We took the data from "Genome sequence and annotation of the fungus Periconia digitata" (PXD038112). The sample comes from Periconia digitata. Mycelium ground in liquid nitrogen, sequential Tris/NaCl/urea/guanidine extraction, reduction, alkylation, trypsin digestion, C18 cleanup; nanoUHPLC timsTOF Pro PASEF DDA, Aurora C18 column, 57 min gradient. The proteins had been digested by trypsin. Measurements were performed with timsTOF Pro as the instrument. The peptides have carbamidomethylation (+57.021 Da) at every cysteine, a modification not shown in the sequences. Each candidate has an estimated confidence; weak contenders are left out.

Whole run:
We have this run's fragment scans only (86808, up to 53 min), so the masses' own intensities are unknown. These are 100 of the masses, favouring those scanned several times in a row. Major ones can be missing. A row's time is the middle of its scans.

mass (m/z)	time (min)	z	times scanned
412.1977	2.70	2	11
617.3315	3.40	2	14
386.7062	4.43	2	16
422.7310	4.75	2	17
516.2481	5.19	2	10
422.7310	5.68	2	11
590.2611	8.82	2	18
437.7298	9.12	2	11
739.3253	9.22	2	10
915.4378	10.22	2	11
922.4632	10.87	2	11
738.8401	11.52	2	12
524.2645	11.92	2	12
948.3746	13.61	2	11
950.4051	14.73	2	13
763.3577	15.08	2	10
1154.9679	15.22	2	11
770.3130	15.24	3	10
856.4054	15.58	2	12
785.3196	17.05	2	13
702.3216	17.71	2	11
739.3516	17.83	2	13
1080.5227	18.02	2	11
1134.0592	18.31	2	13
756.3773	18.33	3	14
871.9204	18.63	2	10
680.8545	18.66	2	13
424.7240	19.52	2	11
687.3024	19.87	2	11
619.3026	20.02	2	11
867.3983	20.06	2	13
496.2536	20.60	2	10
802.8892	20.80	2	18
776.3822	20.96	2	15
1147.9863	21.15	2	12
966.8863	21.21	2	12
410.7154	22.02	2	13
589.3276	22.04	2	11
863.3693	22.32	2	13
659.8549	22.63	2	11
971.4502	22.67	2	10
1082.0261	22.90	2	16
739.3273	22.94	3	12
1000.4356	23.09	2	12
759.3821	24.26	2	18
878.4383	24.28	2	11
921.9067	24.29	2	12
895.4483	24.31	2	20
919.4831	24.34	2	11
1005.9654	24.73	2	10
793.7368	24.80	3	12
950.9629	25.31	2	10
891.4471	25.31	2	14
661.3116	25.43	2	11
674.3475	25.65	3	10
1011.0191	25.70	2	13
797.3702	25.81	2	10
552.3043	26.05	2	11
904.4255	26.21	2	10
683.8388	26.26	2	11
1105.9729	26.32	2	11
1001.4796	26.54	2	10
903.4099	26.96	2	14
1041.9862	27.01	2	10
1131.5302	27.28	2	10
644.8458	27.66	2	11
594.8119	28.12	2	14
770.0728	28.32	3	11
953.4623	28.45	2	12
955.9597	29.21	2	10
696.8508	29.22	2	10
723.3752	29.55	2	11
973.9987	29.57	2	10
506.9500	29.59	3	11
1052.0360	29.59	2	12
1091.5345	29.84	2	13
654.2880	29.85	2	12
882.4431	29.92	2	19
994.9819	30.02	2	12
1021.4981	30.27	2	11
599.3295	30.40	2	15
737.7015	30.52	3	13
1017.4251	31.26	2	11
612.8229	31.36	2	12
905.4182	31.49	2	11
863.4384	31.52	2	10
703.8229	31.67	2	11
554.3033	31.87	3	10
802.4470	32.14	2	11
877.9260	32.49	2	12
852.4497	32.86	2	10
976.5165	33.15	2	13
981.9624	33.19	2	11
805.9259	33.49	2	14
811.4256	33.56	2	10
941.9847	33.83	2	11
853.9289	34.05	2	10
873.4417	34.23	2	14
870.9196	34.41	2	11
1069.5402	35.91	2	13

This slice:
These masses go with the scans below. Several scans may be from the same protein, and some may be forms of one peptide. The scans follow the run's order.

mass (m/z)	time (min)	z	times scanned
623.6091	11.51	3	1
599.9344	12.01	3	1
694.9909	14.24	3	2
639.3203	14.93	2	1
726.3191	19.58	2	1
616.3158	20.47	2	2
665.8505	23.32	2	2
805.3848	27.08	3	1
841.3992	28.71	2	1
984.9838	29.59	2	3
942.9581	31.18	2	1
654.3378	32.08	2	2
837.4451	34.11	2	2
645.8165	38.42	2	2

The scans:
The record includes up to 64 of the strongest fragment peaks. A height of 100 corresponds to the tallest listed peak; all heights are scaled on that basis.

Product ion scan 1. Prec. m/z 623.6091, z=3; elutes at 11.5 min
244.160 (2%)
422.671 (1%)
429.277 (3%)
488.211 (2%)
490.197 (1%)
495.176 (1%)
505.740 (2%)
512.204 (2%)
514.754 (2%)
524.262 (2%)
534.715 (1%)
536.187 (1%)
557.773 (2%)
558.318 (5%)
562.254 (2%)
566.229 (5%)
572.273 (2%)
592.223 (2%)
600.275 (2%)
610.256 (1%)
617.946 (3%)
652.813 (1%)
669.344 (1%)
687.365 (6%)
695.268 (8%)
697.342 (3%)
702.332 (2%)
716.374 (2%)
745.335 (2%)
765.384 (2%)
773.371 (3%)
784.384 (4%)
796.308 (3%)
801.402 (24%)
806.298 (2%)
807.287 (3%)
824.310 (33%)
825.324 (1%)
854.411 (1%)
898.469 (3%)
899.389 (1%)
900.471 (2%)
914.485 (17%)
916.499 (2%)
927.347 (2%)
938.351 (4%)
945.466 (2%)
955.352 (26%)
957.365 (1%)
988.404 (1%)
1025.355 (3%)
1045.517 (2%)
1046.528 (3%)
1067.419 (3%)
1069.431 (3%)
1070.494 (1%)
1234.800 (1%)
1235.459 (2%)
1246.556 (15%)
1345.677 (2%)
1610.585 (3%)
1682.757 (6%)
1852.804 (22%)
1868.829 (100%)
Fragment annotation: 244.160: y2, 429.277: y4, 488.211: internal EMLN, 514.754: y9-NH3^2, 534.715: b10^2, 558.318: y5, 566.229: b6, 617.946: parent-NH3^3, 669.344: y6-H2O, 687.365: y6, 695.268: b7, 773.371: y14^2, 784.384: y7-NH3, 801.402: y7, 806.298: b8-H2O, 807.287: b8-NH3, 824.310: b8, 899.389: y16^2, 914.485: y8, 927.347: a9, 955.352: b9, 1045.517: y9, 1046.528: y9 M+1, 1682.757: y15, 1868.829: parent
Best hit: ADHGNAEEMLNEEGKPK (confident)

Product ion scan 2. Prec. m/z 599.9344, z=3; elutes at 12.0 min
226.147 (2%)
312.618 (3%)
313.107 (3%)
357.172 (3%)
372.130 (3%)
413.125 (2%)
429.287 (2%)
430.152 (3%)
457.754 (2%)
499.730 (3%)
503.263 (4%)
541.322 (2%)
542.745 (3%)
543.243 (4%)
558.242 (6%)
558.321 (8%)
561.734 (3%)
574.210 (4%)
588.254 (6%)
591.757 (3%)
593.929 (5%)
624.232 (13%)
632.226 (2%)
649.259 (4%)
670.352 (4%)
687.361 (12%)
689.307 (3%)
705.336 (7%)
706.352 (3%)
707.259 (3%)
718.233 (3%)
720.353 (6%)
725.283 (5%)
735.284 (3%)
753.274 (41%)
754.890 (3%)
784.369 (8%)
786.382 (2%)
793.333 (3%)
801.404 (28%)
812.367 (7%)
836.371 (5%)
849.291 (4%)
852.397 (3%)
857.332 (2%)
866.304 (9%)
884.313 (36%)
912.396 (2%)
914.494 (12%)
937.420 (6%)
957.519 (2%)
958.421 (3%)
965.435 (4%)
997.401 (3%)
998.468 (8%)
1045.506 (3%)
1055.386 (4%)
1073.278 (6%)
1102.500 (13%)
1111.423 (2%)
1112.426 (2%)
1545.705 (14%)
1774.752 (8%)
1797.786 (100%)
Relative to scan 1, this peptide measures about 71.02 Da lighter. The peaks in common include that scan's y5, y6, y7 and y8. Moved by the same mass: scan 1's b7 to 624.232 (b6 here), b8 to 753.274 (b7 here), b9 to 884.313 (b8 here).
Fragment annotation: 312.618: b6^2, 357.172: internal LNE, 430.152: internal NEEG, 457.754: y8^2, 558.321: y5, 593.929: parent-H2O^3, 624.232: b6, 687.361: y6, 725.283: a7, 753.274: b7, 784.369: y7-NH3, 801.404: y7, 866.304: b8-H2O, 884.313: b8, 914.494: y8, 997.401: b9, 1545.705: y14, 1797.786: parent
Best hit: DHGNAEEMLNEEGKPK (confident)

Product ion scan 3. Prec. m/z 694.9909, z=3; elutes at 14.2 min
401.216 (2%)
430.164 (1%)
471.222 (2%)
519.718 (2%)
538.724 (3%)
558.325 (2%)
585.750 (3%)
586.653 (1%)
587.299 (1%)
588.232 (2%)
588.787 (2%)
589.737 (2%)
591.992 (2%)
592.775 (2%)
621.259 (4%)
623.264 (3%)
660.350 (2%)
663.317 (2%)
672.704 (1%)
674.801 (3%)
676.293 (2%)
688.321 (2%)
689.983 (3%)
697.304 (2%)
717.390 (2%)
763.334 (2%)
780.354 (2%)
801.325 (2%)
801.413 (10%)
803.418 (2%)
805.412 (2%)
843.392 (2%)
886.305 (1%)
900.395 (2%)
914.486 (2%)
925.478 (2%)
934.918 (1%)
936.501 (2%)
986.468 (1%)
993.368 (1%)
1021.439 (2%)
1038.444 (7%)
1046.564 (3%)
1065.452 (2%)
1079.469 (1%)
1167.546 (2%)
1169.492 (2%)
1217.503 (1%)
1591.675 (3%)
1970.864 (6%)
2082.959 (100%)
Against scan 1, this peptide measures about 214.15 Da heavier. Shared peaks include scan 1's y5, y7 and y8. Shifted by that mass: that scan's b8 to 1038.444 (b10 here), b9 to 1169.492 (b11 here).
Fragment annotation: 401.216: y7^2, 519.718: b10^2, 558.325: y5, 763.334: b14^2, 780.354: b8, 801.413: y7, 914.486: y8, 934.918: y17^2, 1021.439: b10-NH3, 1038.444: b10, 1169.492: b11, 2082.959: parent
Best hit: ITADHGNAEEMLNEEGKPK (fairly confident)

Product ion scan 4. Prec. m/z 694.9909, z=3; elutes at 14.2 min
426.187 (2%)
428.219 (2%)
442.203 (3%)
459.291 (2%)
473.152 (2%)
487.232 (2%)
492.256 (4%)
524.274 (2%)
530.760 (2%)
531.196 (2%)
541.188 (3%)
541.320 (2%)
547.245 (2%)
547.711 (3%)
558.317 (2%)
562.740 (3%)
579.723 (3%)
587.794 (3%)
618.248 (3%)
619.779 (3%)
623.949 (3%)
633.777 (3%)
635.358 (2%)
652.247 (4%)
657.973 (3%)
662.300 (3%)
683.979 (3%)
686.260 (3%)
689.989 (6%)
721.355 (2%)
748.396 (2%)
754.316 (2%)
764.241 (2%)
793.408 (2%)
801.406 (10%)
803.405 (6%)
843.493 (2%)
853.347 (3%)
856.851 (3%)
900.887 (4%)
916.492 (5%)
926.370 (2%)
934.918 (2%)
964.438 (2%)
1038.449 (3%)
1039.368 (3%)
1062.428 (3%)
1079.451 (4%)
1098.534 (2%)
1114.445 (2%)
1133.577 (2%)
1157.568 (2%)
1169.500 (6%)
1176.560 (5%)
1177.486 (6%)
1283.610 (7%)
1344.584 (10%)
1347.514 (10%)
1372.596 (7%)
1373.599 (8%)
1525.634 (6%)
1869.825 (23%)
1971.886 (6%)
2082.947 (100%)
The same precursor as scan 3 and at about the same time. Shared peaks include that scan's b10, b11, y5, y7 and y17^2.
Fragment annotation: 558.317: y5, 587.794: y10^2, 754.316: b14-H2O^2, 801.406: y7, 934.918: y17^2, 1038.449: b10, 1157.568: y10-NH3, 1169.500: b11, 1525.634: b14
Best hit: ITADHGNAEEMLNEEGKPK (leaning)

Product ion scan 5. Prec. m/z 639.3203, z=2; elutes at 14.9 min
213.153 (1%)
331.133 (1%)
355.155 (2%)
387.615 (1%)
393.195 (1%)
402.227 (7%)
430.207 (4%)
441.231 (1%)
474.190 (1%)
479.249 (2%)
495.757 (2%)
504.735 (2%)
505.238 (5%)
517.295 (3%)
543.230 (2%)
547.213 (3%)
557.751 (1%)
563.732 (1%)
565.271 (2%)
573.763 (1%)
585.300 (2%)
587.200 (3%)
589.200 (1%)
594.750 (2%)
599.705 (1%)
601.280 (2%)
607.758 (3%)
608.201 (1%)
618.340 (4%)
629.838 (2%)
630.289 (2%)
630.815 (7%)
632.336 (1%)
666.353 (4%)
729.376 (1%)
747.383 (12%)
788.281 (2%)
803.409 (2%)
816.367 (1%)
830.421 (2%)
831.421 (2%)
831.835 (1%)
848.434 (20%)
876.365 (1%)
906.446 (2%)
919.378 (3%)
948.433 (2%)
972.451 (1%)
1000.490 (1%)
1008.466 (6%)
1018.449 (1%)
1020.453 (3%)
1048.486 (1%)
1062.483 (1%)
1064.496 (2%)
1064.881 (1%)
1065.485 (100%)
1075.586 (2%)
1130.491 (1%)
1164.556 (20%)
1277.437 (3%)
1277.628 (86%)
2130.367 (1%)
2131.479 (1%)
Fragment annotation: 430.207: b4, 504.735: y9^2, 517.295: y5, 618.340: y6, 630.815: parent-NH3^2, 729.376: y7-H2O, 747.383: y7, 830.421: y8-H2O, 831.421: y8-NH3, 848.434: y8, 876.365: b8, 1008.466: y9, 1018.449: b10, 1065.485: y10, 1164.556: y11, 1277.628: parent
Best hit: IVGCTETDAAIK (confident)

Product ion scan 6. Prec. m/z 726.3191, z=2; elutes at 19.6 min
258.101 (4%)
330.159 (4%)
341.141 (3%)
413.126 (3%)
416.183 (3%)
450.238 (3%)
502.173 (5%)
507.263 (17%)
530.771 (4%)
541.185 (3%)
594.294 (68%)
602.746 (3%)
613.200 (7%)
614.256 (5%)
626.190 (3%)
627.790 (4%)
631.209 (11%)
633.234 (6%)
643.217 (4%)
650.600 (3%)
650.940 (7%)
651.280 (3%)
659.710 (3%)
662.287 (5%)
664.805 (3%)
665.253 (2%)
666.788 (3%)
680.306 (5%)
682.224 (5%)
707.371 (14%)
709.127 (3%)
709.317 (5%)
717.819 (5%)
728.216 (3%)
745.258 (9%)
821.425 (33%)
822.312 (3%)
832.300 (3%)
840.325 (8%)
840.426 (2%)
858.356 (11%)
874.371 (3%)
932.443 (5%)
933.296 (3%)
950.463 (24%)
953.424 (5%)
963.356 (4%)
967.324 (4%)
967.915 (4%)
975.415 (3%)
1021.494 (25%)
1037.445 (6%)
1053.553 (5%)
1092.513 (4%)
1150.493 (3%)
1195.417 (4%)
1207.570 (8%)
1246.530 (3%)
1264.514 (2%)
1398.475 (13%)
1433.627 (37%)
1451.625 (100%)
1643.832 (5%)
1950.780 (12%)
Fragment annotation: 413.126: b4-H2O, 450.238: y4, 502.173: b5, 507.263: y5, 594.294: y6, 613.200: b6-H2O, 631.209: b6, 707.371: y7, 717.819: parent-NH3^2, 728.216: b7-NH3, 745.258: b7, 821.425: y8, 840.325: b8-H2O, 858.356: b8, 932.443: y9-H2O, 950.463: y9, 1021.494: y10, 1207.570: y12, 1451.625: parent
Best hit: EDGEAENISGGFAR (confident)

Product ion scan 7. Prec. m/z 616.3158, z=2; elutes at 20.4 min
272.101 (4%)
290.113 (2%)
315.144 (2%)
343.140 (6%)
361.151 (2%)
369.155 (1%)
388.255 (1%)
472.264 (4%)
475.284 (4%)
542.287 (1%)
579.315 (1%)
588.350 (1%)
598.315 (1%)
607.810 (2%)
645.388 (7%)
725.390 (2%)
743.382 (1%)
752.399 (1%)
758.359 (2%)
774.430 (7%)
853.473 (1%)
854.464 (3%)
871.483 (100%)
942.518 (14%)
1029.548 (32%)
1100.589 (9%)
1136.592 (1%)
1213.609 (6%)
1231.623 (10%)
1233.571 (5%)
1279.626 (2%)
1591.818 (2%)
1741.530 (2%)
Fragment annotation: 272.101: b3-H2O, 290.113: b3, 343.140: b4-H2O, 361.151: b4, 388.255: y3, 475.284: y4, 542.287: y11-NH3^2, 645.388: y6, 774.430: y7, 853.473: y8-H2O, 871.483: y8, 942.518: y9, 1029.548: y10, 1100.589: y11, 1231.623: parent
Best hit: MASAPEGLSLQK (confident)

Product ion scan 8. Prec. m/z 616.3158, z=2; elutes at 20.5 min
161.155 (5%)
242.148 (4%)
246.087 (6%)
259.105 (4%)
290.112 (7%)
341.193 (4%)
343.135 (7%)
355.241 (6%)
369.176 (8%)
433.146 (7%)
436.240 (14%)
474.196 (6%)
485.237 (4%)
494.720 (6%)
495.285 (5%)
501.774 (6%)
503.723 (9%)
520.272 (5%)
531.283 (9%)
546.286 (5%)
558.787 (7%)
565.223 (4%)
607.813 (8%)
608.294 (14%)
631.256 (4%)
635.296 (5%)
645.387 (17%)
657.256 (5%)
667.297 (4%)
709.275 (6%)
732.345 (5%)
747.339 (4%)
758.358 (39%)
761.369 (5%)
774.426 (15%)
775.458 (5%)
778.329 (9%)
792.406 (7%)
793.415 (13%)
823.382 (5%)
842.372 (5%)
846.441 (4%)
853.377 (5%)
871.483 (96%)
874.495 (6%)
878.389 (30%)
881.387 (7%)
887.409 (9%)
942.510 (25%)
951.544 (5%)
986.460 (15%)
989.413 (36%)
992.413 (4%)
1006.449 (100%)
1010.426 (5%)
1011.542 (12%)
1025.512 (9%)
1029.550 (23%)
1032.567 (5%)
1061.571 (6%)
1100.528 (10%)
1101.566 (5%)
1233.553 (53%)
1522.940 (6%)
The same precursor as scan 7 and at about the same time. Recurring here: scan 7's b3, y6, y7, y8, y9 and y10.
Fragment annotation: 290.112: b3, 343.135: b4-H2O, 436.240: y8^2, 607.813: parent-NH3^2, 645.387: y6, 774.426: y7, 871.483: y8, 942.510: y9, 1011.542: y10-H2O, 1029.550: y10
Best hit: MASAPEGLSLQK (fairly confident)

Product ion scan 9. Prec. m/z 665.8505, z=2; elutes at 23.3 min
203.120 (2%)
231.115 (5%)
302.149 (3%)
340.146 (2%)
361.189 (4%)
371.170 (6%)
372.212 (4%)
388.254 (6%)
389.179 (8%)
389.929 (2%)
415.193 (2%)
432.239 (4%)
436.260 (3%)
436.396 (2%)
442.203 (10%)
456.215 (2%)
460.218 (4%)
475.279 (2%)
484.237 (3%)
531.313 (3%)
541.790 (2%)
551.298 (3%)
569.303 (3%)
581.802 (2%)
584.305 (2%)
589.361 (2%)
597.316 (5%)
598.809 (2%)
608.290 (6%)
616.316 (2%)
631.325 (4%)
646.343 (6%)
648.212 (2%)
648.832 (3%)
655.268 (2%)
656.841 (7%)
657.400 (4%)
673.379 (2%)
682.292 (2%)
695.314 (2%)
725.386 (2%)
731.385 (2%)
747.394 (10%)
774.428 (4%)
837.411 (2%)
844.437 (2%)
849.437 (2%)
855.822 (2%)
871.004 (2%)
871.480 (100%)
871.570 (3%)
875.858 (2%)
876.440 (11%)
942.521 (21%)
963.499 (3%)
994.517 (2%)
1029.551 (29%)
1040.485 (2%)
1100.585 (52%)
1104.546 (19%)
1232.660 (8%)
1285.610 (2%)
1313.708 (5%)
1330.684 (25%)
Compared with scan 7, this peptide measures about 99.07 Da heavier. Shared peaks include scan 7's y3, y4, y7, y8, y9, y10 and y11. Shifted by that mass: scan 7's b3 to 389.179 (b4 here), b4 to 460.218 (b5 here).
Fragment annotation: 203.120: a2, 231.115: b2, 302.149: b3, 361.189: a4, 371.170: b4-H2O, 388.254: y3, 389.179: b4, 442.203: b5-H2O, 460.218: b5, 475.279: y4, 484.237: internal PEGLS, 541.790: y11-H2O^2, 597.316: internal PEGLSL, 616.316: y12^2, 656.841: parent-H2O^2, 774.428: y7, 871.480: y8, 942.521: y9, 1029.551: y10, 1100.585: y11, 1330.684: parent
Best hit: VMASAPEGLSLQK (confident)

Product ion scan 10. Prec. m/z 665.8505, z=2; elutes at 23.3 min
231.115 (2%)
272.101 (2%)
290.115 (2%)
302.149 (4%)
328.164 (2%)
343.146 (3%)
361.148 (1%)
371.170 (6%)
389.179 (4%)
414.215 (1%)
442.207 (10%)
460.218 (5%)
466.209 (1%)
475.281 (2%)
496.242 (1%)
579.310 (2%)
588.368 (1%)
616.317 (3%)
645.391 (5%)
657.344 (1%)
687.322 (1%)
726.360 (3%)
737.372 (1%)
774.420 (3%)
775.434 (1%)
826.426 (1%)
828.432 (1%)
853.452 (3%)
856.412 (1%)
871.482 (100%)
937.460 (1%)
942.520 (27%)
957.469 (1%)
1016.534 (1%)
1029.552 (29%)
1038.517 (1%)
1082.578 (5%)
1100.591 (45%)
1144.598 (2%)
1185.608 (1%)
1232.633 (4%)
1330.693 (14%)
The same precursor as scan 9 and at about the same time. Shared peaks include that scan's b5, y4, y7, y8, y9, y10, y11 and y12^2.
Fragment annotation: 231.115: b2, 290.115: internal MAS, 302.149: b3, 371.170: b4-H2O, 389.179: b4, 442.207: b5-H2O, 460.218: b5, 475.281: y4, 588.368: y5, 616.317: y12^2, 645.391: y6, 657.344: parent-NH3^2, 774.420: y7, 856.412: b9, 871.482: y8, 942.520: y9, 1029.552: y10, 1038.517: b11-H2O, 1082.578: y11-H2O, 1100.591: y11, 1330.693: parent
Best hit: VMASAPEGLSLQK (confident)

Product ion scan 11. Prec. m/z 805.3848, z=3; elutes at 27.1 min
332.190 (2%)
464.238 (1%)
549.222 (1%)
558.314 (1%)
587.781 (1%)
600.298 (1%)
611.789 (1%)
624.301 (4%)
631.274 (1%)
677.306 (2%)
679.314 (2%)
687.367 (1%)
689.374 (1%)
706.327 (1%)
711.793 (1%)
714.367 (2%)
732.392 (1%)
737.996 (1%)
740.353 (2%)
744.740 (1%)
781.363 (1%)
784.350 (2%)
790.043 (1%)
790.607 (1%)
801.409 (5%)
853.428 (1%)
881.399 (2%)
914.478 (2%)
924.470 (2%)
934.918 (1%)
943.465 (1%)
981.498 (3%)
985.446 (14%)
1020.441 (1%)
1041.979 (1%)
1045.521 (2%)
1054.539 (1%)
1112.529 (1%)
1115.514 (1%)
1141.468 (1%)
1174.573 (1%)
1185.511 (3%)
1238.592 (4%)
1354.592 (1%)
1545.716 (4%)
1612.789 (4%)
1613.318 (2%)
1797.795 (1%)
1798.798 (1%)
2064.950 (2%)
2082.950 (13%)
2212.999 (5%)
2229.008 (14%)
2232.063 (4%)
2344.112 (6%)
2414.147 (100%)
Against scan 3, this peptide measures about 331.18 Da heavier. Recurring here: scan 3's y5, y7, y8 and y17^2.
Fragment annotation: 332.190: b3, 558.314: y5, 587.781: y10^2, 611.789: b12-H2O^2, 679.314: y12-NH3^2, 687.367: y6, 714.367: b7-H2O, 732.392: b7, 801.409: y7, 914.478: y8, 934.918: y17^2, 985.446: y18^2, 1041.979: y19^2, 1045.521: y9, 1115.514: y20^2, 1174.573: y10, 1545.716: y14, 1797.795: y16, 1798.798: y16 M+1, 2064.950: y19-H2O, 2082.950: y19, 2212.999: y20-NH3, 2414.147: parent
Best hit: ALFITADHGNAEEMLNEEGKPK (confident)

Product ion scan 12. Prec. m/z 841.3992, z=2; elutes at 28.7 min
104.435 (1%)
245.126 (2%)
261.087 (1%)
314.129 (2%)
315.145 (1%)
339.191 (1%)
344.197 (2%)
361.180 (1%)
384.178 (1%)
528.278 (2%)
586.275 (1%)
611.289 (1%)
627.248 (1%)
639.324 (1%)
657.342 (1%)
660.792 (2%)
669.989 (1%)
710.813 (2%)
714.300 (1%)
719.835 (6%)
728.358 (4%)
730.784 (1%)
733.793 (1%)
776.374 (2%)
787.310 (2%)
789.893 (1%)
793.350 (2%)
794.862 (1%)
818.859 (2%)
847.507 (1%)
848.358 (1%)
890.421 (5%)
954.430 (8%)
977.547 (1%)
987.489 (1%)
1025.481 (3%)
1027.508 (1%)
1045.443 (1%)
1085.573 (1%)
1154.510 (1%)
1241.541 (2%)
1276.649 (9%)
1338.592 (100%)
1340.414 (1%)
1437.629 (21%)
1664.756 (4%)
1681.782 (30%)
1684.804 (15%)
Fragment annotation: no ion series assigned
Best hit: not identified

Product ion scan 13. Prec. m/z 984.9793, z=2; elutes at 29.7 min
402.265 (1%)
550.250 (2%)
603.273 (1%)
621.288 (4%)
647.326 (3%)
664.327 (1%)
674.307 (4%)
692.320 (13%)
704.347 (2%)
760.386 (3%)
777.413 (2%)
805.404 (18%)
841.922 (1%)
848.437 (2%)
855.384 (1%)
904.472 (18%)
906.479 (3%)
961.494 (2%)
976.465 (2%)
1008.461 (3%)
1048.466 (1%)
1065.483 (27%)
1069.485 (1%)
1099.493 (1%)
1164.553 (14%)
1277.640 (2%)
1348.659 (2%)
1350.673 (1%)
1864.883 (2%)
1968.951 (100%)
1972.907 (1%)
Compared with scan 5, this peptide measures about 691.32 Da heavier. Shared peaks include scan 5's y8, y9, y10 and y11.
Fragment annotation: 402.265: y4, 550.250: b5, 603.273: b6-H2O, 621.288: b6, 664.327: a7, 674.307: b7-H2O, 692.320: b7, 777.413: a8, 805.404: b8, 848.437: y8, 904.472: b9, 961.494: b10, 976.465: parent-NH3^2, 1008.461: y9, 1048.466: y10-NH3, 1065.483: y10, 1164.553: y11, 1277.640: y12, 1348.659: y13, 1968.951: parent
Best hit: TGVYEAAIVGCTETDAAIK (fairly confident)

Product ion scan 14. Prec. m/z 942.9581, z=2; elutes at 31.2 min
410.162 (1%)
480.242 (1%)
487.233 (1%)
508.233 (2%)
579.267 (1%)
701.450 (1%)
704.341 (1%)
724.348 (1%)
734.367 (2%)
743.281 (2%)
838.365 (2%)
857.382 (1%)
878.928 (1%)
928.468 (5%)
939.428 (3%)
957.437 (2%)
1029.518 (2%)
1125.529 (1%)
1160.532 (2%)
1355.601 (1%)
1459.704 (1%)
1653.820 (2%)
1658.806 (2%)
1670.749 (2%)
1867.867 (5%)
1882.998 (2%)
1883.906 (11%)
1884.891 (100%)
Fragment annotation: 508.233: b5-H2O, 579.267: b6-H2O, 838.365: b8-H2O, 928.468: y8, 939.428: b9-H2O, 957.437: b9, 1029.518: y9, 1658.806: y15, 1884.891: parent
Best hit: EPAEVAQMTPEEVADLR (tentative)

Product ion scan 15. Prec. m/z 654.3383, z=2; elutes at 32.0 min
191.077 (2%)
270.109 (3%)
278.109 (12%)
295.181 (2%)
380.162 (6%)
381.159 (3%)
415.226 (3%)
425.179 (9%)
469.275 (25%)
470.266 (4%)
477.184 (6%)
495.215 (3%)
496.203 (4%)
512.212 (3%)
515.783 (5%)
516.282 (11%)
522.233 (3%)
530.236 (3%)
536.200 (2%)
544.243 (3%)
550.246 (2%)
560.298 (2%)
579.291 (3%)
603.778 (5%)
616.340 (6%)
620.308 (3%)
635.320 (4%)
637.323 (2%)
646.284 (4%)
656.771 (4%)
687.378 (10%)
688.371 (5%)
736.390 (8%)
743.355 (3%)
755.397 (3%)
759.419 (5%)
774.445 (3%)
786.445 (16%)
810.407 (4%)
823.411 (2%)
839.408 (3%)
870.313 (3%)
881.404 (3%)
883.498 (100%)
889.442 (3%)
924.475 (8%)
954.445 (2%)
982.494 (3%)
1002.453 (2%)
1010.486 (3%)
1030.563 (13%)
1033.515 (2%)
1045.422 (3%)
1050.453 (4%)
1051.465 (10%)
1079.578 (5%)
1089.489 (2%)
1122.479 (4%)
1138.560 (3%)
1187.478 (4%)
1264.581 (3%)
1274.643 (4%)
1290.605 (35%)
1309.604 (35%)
Fragment annotation: 278.109: b2, 425.179: b3, 469.275: y4, 515.783: y9^2, 522.233: b4, 616.340: y5, 687.378: y6, 786.445: y7, 839.408: b7, 883.498: y8, 1030.563: y9, 1033.515: b9
Best hit: YNFPVAFPPQK (confident)

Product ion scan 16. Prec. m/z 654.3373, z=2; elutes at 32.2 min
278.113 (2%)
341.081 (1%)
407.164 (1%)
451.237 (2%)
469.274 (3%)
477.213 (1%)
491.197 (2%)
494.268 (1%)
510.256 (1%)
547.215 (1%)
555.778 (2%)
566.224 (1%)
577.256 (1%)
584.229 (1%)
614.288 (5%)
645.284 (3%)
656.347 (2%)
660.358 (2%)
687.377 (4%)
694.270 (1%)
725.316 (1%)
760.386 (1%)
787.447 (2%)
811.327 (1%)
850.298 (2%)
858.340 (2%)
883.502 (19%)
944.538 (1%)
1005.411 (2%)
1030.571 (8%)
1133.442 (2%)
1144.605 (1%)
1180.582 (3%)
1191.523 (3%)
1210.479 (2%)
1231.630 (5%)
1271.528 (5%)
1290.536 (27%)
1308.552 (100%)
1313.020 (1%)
The same precursor as scan 15 and at about the same time. Shared peaks include scan 15's b2, y4, y6, y8 and y9.
Fragment annotation: 278.113: b2, 407.164: b3-H2O, 469.274: y4, 687.377: y6, 883.502: y8, 1030.571: y9, 1144.605: y10
Best hit: YNFPVAFPPQK (confident)

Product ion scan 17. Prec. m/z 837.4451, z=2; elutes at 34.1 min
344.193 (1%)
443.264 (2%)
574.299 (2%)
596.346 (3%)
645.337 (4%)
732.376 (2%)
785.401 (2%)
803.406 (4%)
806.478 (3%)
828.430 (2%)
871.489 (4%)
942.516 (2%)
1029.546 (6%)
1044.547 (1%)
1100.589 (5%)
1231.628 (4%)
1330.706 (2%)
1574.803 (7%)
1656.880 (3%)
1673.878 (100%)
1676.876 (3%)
Against scan 9, the neutral mass is about 343.19 Da heavier. Recurring here: that scan's y8, y9, y10 and y11. Moved by the same mass: that scan's b2 to 574.299 (b5 here), b3 to 645.337 (b6 here), b4 to 732.376 (b7 here), b5 to 803.406 (b8 here).
Fragment annotation: 344.193: b3, 443.264: b4, 574.299: b5, 645.337: b6, 732.376: b7, 785.401: b8-H2O, 803.406: b8, 828.430: parent-H2O^2, 871.489: y8, 942.516: y9, 1029.546: y10, 1100.589: y11, 1231.628: y12, 1330.706: y13, 1574.803: y15, 1673.878: parent
Best hit: VPFVMASAPEGLSLQK (fairly confident)

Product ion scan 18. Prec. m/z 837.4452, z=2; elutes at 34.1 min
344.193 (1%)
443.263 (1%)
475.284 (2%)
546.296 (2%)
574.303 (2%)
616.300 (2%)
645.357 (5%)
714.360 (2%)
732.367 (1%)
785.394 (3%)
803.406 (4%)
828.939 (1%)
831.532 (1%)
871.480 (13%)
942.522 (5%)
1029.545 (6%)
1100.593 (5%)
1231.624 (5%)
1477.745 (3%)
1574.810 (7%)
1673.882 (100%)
Same precursor as scan 17 and at about the same time. Recurring here: that scan's b7, b8, y8, y9, y10, y11, y12 and y15.
Fragment annotation: 344.193: b3, 443.263: b4, 475.284: y4, 574.303: b5, 714.360: b7-H2O, 732.367: b7, 785.394: b8-H2O, 803.406: b8, 828.939: parent-NH3^2, 871.480: y8, 942.522: y9, 1029.545: y10, 1100.593: y11, 1231.624: y12, 1477.745: y14, 1574.810: y15, 1673.882: parent
Best hit: VPFVMASAPEGLSLQK (confident)

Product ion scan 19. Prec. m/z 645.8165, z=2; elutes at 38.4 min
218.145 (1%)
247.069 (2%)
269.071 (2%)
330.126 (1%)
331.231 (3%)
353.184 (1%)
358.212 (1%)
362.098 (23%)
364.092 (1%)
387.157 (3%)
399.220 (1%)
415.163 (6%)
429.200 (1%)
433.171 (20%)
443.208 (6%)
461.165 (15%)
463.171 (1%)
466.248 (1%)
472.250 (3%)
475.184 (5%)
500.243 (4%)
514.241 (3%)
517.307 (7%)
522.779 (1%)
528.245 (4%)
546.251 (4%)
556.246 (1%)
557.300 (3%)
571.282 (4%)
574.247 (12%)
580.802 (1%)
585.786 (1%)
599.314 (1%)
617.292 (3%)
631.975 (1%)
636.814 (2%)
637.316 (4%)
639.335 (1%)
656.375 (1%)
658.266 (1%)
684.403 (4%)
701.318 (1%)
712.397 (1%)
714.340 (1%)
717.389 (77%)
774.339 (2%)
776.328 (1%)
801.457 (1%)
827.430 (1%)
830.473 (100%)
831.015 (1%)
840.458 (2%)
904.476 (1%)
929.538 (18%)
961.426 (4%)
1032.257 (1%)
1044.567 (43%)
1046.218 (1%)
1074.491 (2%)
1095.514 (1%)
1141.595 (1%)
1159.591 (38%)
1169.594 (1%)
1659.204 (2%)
Fragment annotation: 218.145: y2, 247.069: b2, 330.126: internal DDV, 331.231: y3, 362.098: b3, 399.220: internal DVLA, 433.171: a4, 443.208: internal DDVL, 461.165: b4, 500.243: internal LAEW, 517.307: y4, 522.779: y9^2, 546.251: a5, 556.246: b5-H2O, 574.247: b5, 636.814: parent-H2O^2, 637.316: parent-NH3^2, 717.389: y6, 774.339: b7, 830.473: y7, 929.538: y8, 1044.567: y9, 1141.595: y10-H2O, 1159.591: y10
Best hit: MDDVLAEWLAK (confident)

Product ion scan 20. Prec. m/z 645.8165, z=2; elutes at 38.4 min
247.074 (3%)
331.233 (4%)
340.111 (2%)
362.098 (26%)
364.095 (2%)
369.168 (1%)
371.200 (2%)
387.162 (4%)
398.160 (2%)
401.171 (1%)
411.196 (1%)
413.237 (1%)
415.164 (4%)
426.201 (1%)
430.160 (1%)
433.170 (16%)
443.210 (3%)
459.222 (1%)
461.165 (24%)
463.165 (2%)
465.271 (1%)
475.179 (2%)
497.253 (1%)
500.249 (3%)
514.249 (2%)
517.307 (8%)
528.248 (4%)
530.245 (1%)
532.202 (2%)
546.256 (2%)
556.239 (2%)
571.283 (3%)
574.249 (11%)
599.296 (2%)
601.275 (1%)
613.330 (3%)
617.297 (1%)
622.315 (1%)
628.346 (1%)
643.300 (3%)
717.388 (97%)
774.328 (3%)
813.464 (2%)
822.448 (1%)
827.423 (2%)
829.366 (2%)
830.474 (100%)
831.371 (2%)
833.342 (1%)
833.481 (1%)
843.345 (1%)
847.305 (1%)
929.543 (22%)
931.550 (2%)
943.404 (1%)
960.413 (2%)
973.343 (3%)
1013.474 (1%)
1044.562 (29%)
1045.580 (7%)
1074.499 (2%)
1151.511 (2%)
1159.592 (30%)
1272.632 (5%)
The same precursor as scan 19 and at about the same time. Recurring here: that scan's b7, y3, y4, y6, y7, y8, y9 and y10.
Fragment annotation: 247.074: b2, 331.233: y3, 362.098: b3, 387.162: internal AEW, 413.237: internal VLAE, 433.170: a4, 443.210: internal DDVL, 461.165: b4, 465.271: y8^2, 500.249: internal LAEW, 517.307: y4, 546.256: a5, 556.239: b5-H2O, 571.283: y10-H2O^2, 574.249: b5, 628.346: y5-H2O, 717.388: y6, 774.328: b7, 830.474: y7, 929.543: y8, 960.413: b8, 1044.562: y9, 1159.592: y10
Best hit: MDDVLAEWLAK (confident)

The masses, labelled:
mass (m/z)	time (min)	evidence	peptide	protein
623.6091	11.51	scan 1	ADHGNAEEMLNEEGKPK	2,3-bisphosphoglycerate-independent phosphoglycerate mutase (A0A9W4XPI4)
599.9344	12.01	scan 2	DHGNAEEMLNEEGKPK	2,3-bisphosphoglycerate-independent phosphoglycerate mutase (A0A9W4XPI4)
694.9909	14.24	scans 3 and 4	ITADHGNAEEMLNEEGKPK	2,3-bisphosphoglycerate-independent phosphoglycerate mutase (A0A9W4XPI4)
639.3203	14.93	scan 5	IVGCTETDAAIK	2,3-bisphosphoglycerate-independent phosphoglycerate mutase (A0A9W4XPI4)
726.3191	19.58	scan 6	EDGEAENISGGFAR	Peptidase M24 domain-containing protein (A0A9W4U5G6)
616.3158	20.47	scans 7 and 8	MASAPEGLSLQK	2,3-bisphosphoglycerate-independent phosphoglycerate mutase (A0A9W4XPI4)
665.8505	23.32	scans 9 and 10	VMASAPEGLSLQK	2,3-bisphosphoglycerate-independent phosphoglycerate mutase (A0A9W4XPI4)
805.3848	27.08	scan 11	ALFITADHGNAEEMLNEEGKPK	2,3-bisphosphoglycerate-independent phosphoglycerate mutase (A0A9W4XPI4)
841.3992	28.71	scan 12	unassigned	-
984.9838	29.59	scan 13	TGVYEAAIVGCTETDAAIK	2,3-bisphosphoglycerate-independent phosphoglycerate mutase (A0A9W4XPI4)
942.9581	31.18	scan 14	EPAEVAQMTPEEVADLR (uncertain)	RNA helicase (A0A9W4U4M4), if the peptide is right
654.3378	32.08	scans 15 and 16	YNFPVAFPPQK	2,3-bisphosphoglycerate-independent phosphoglycerate mutase (A0A9W4XPI4)
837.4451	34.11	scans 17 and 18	VPFVMASAPEGLSLQK	2,3-bisphosphoglycerate-independent phosphoglycerate mutase (A0A9W4XPI4)
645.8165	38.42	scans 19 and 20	MDDVLAEWLAK	2,3-bisphosphoglycerate-independent phosphoglycerate mutase (A0A9W4XPI4)

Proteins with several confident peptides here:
- Scans 1, 2, 3, 5, 7, 8, 9, 10, 11, 13, 15, 16, 17, 18, 19 and 20: 11 peptides of 2,3-bisphosphoglycerate-independent phosphoglycerate mutase (PDIGIT_LOCUS12049, A0A9W4XPI4). These scans cover residues 369-390, 475-493, 505-526 and 534-549 of its 582 residues. Scan 4 may belong here too.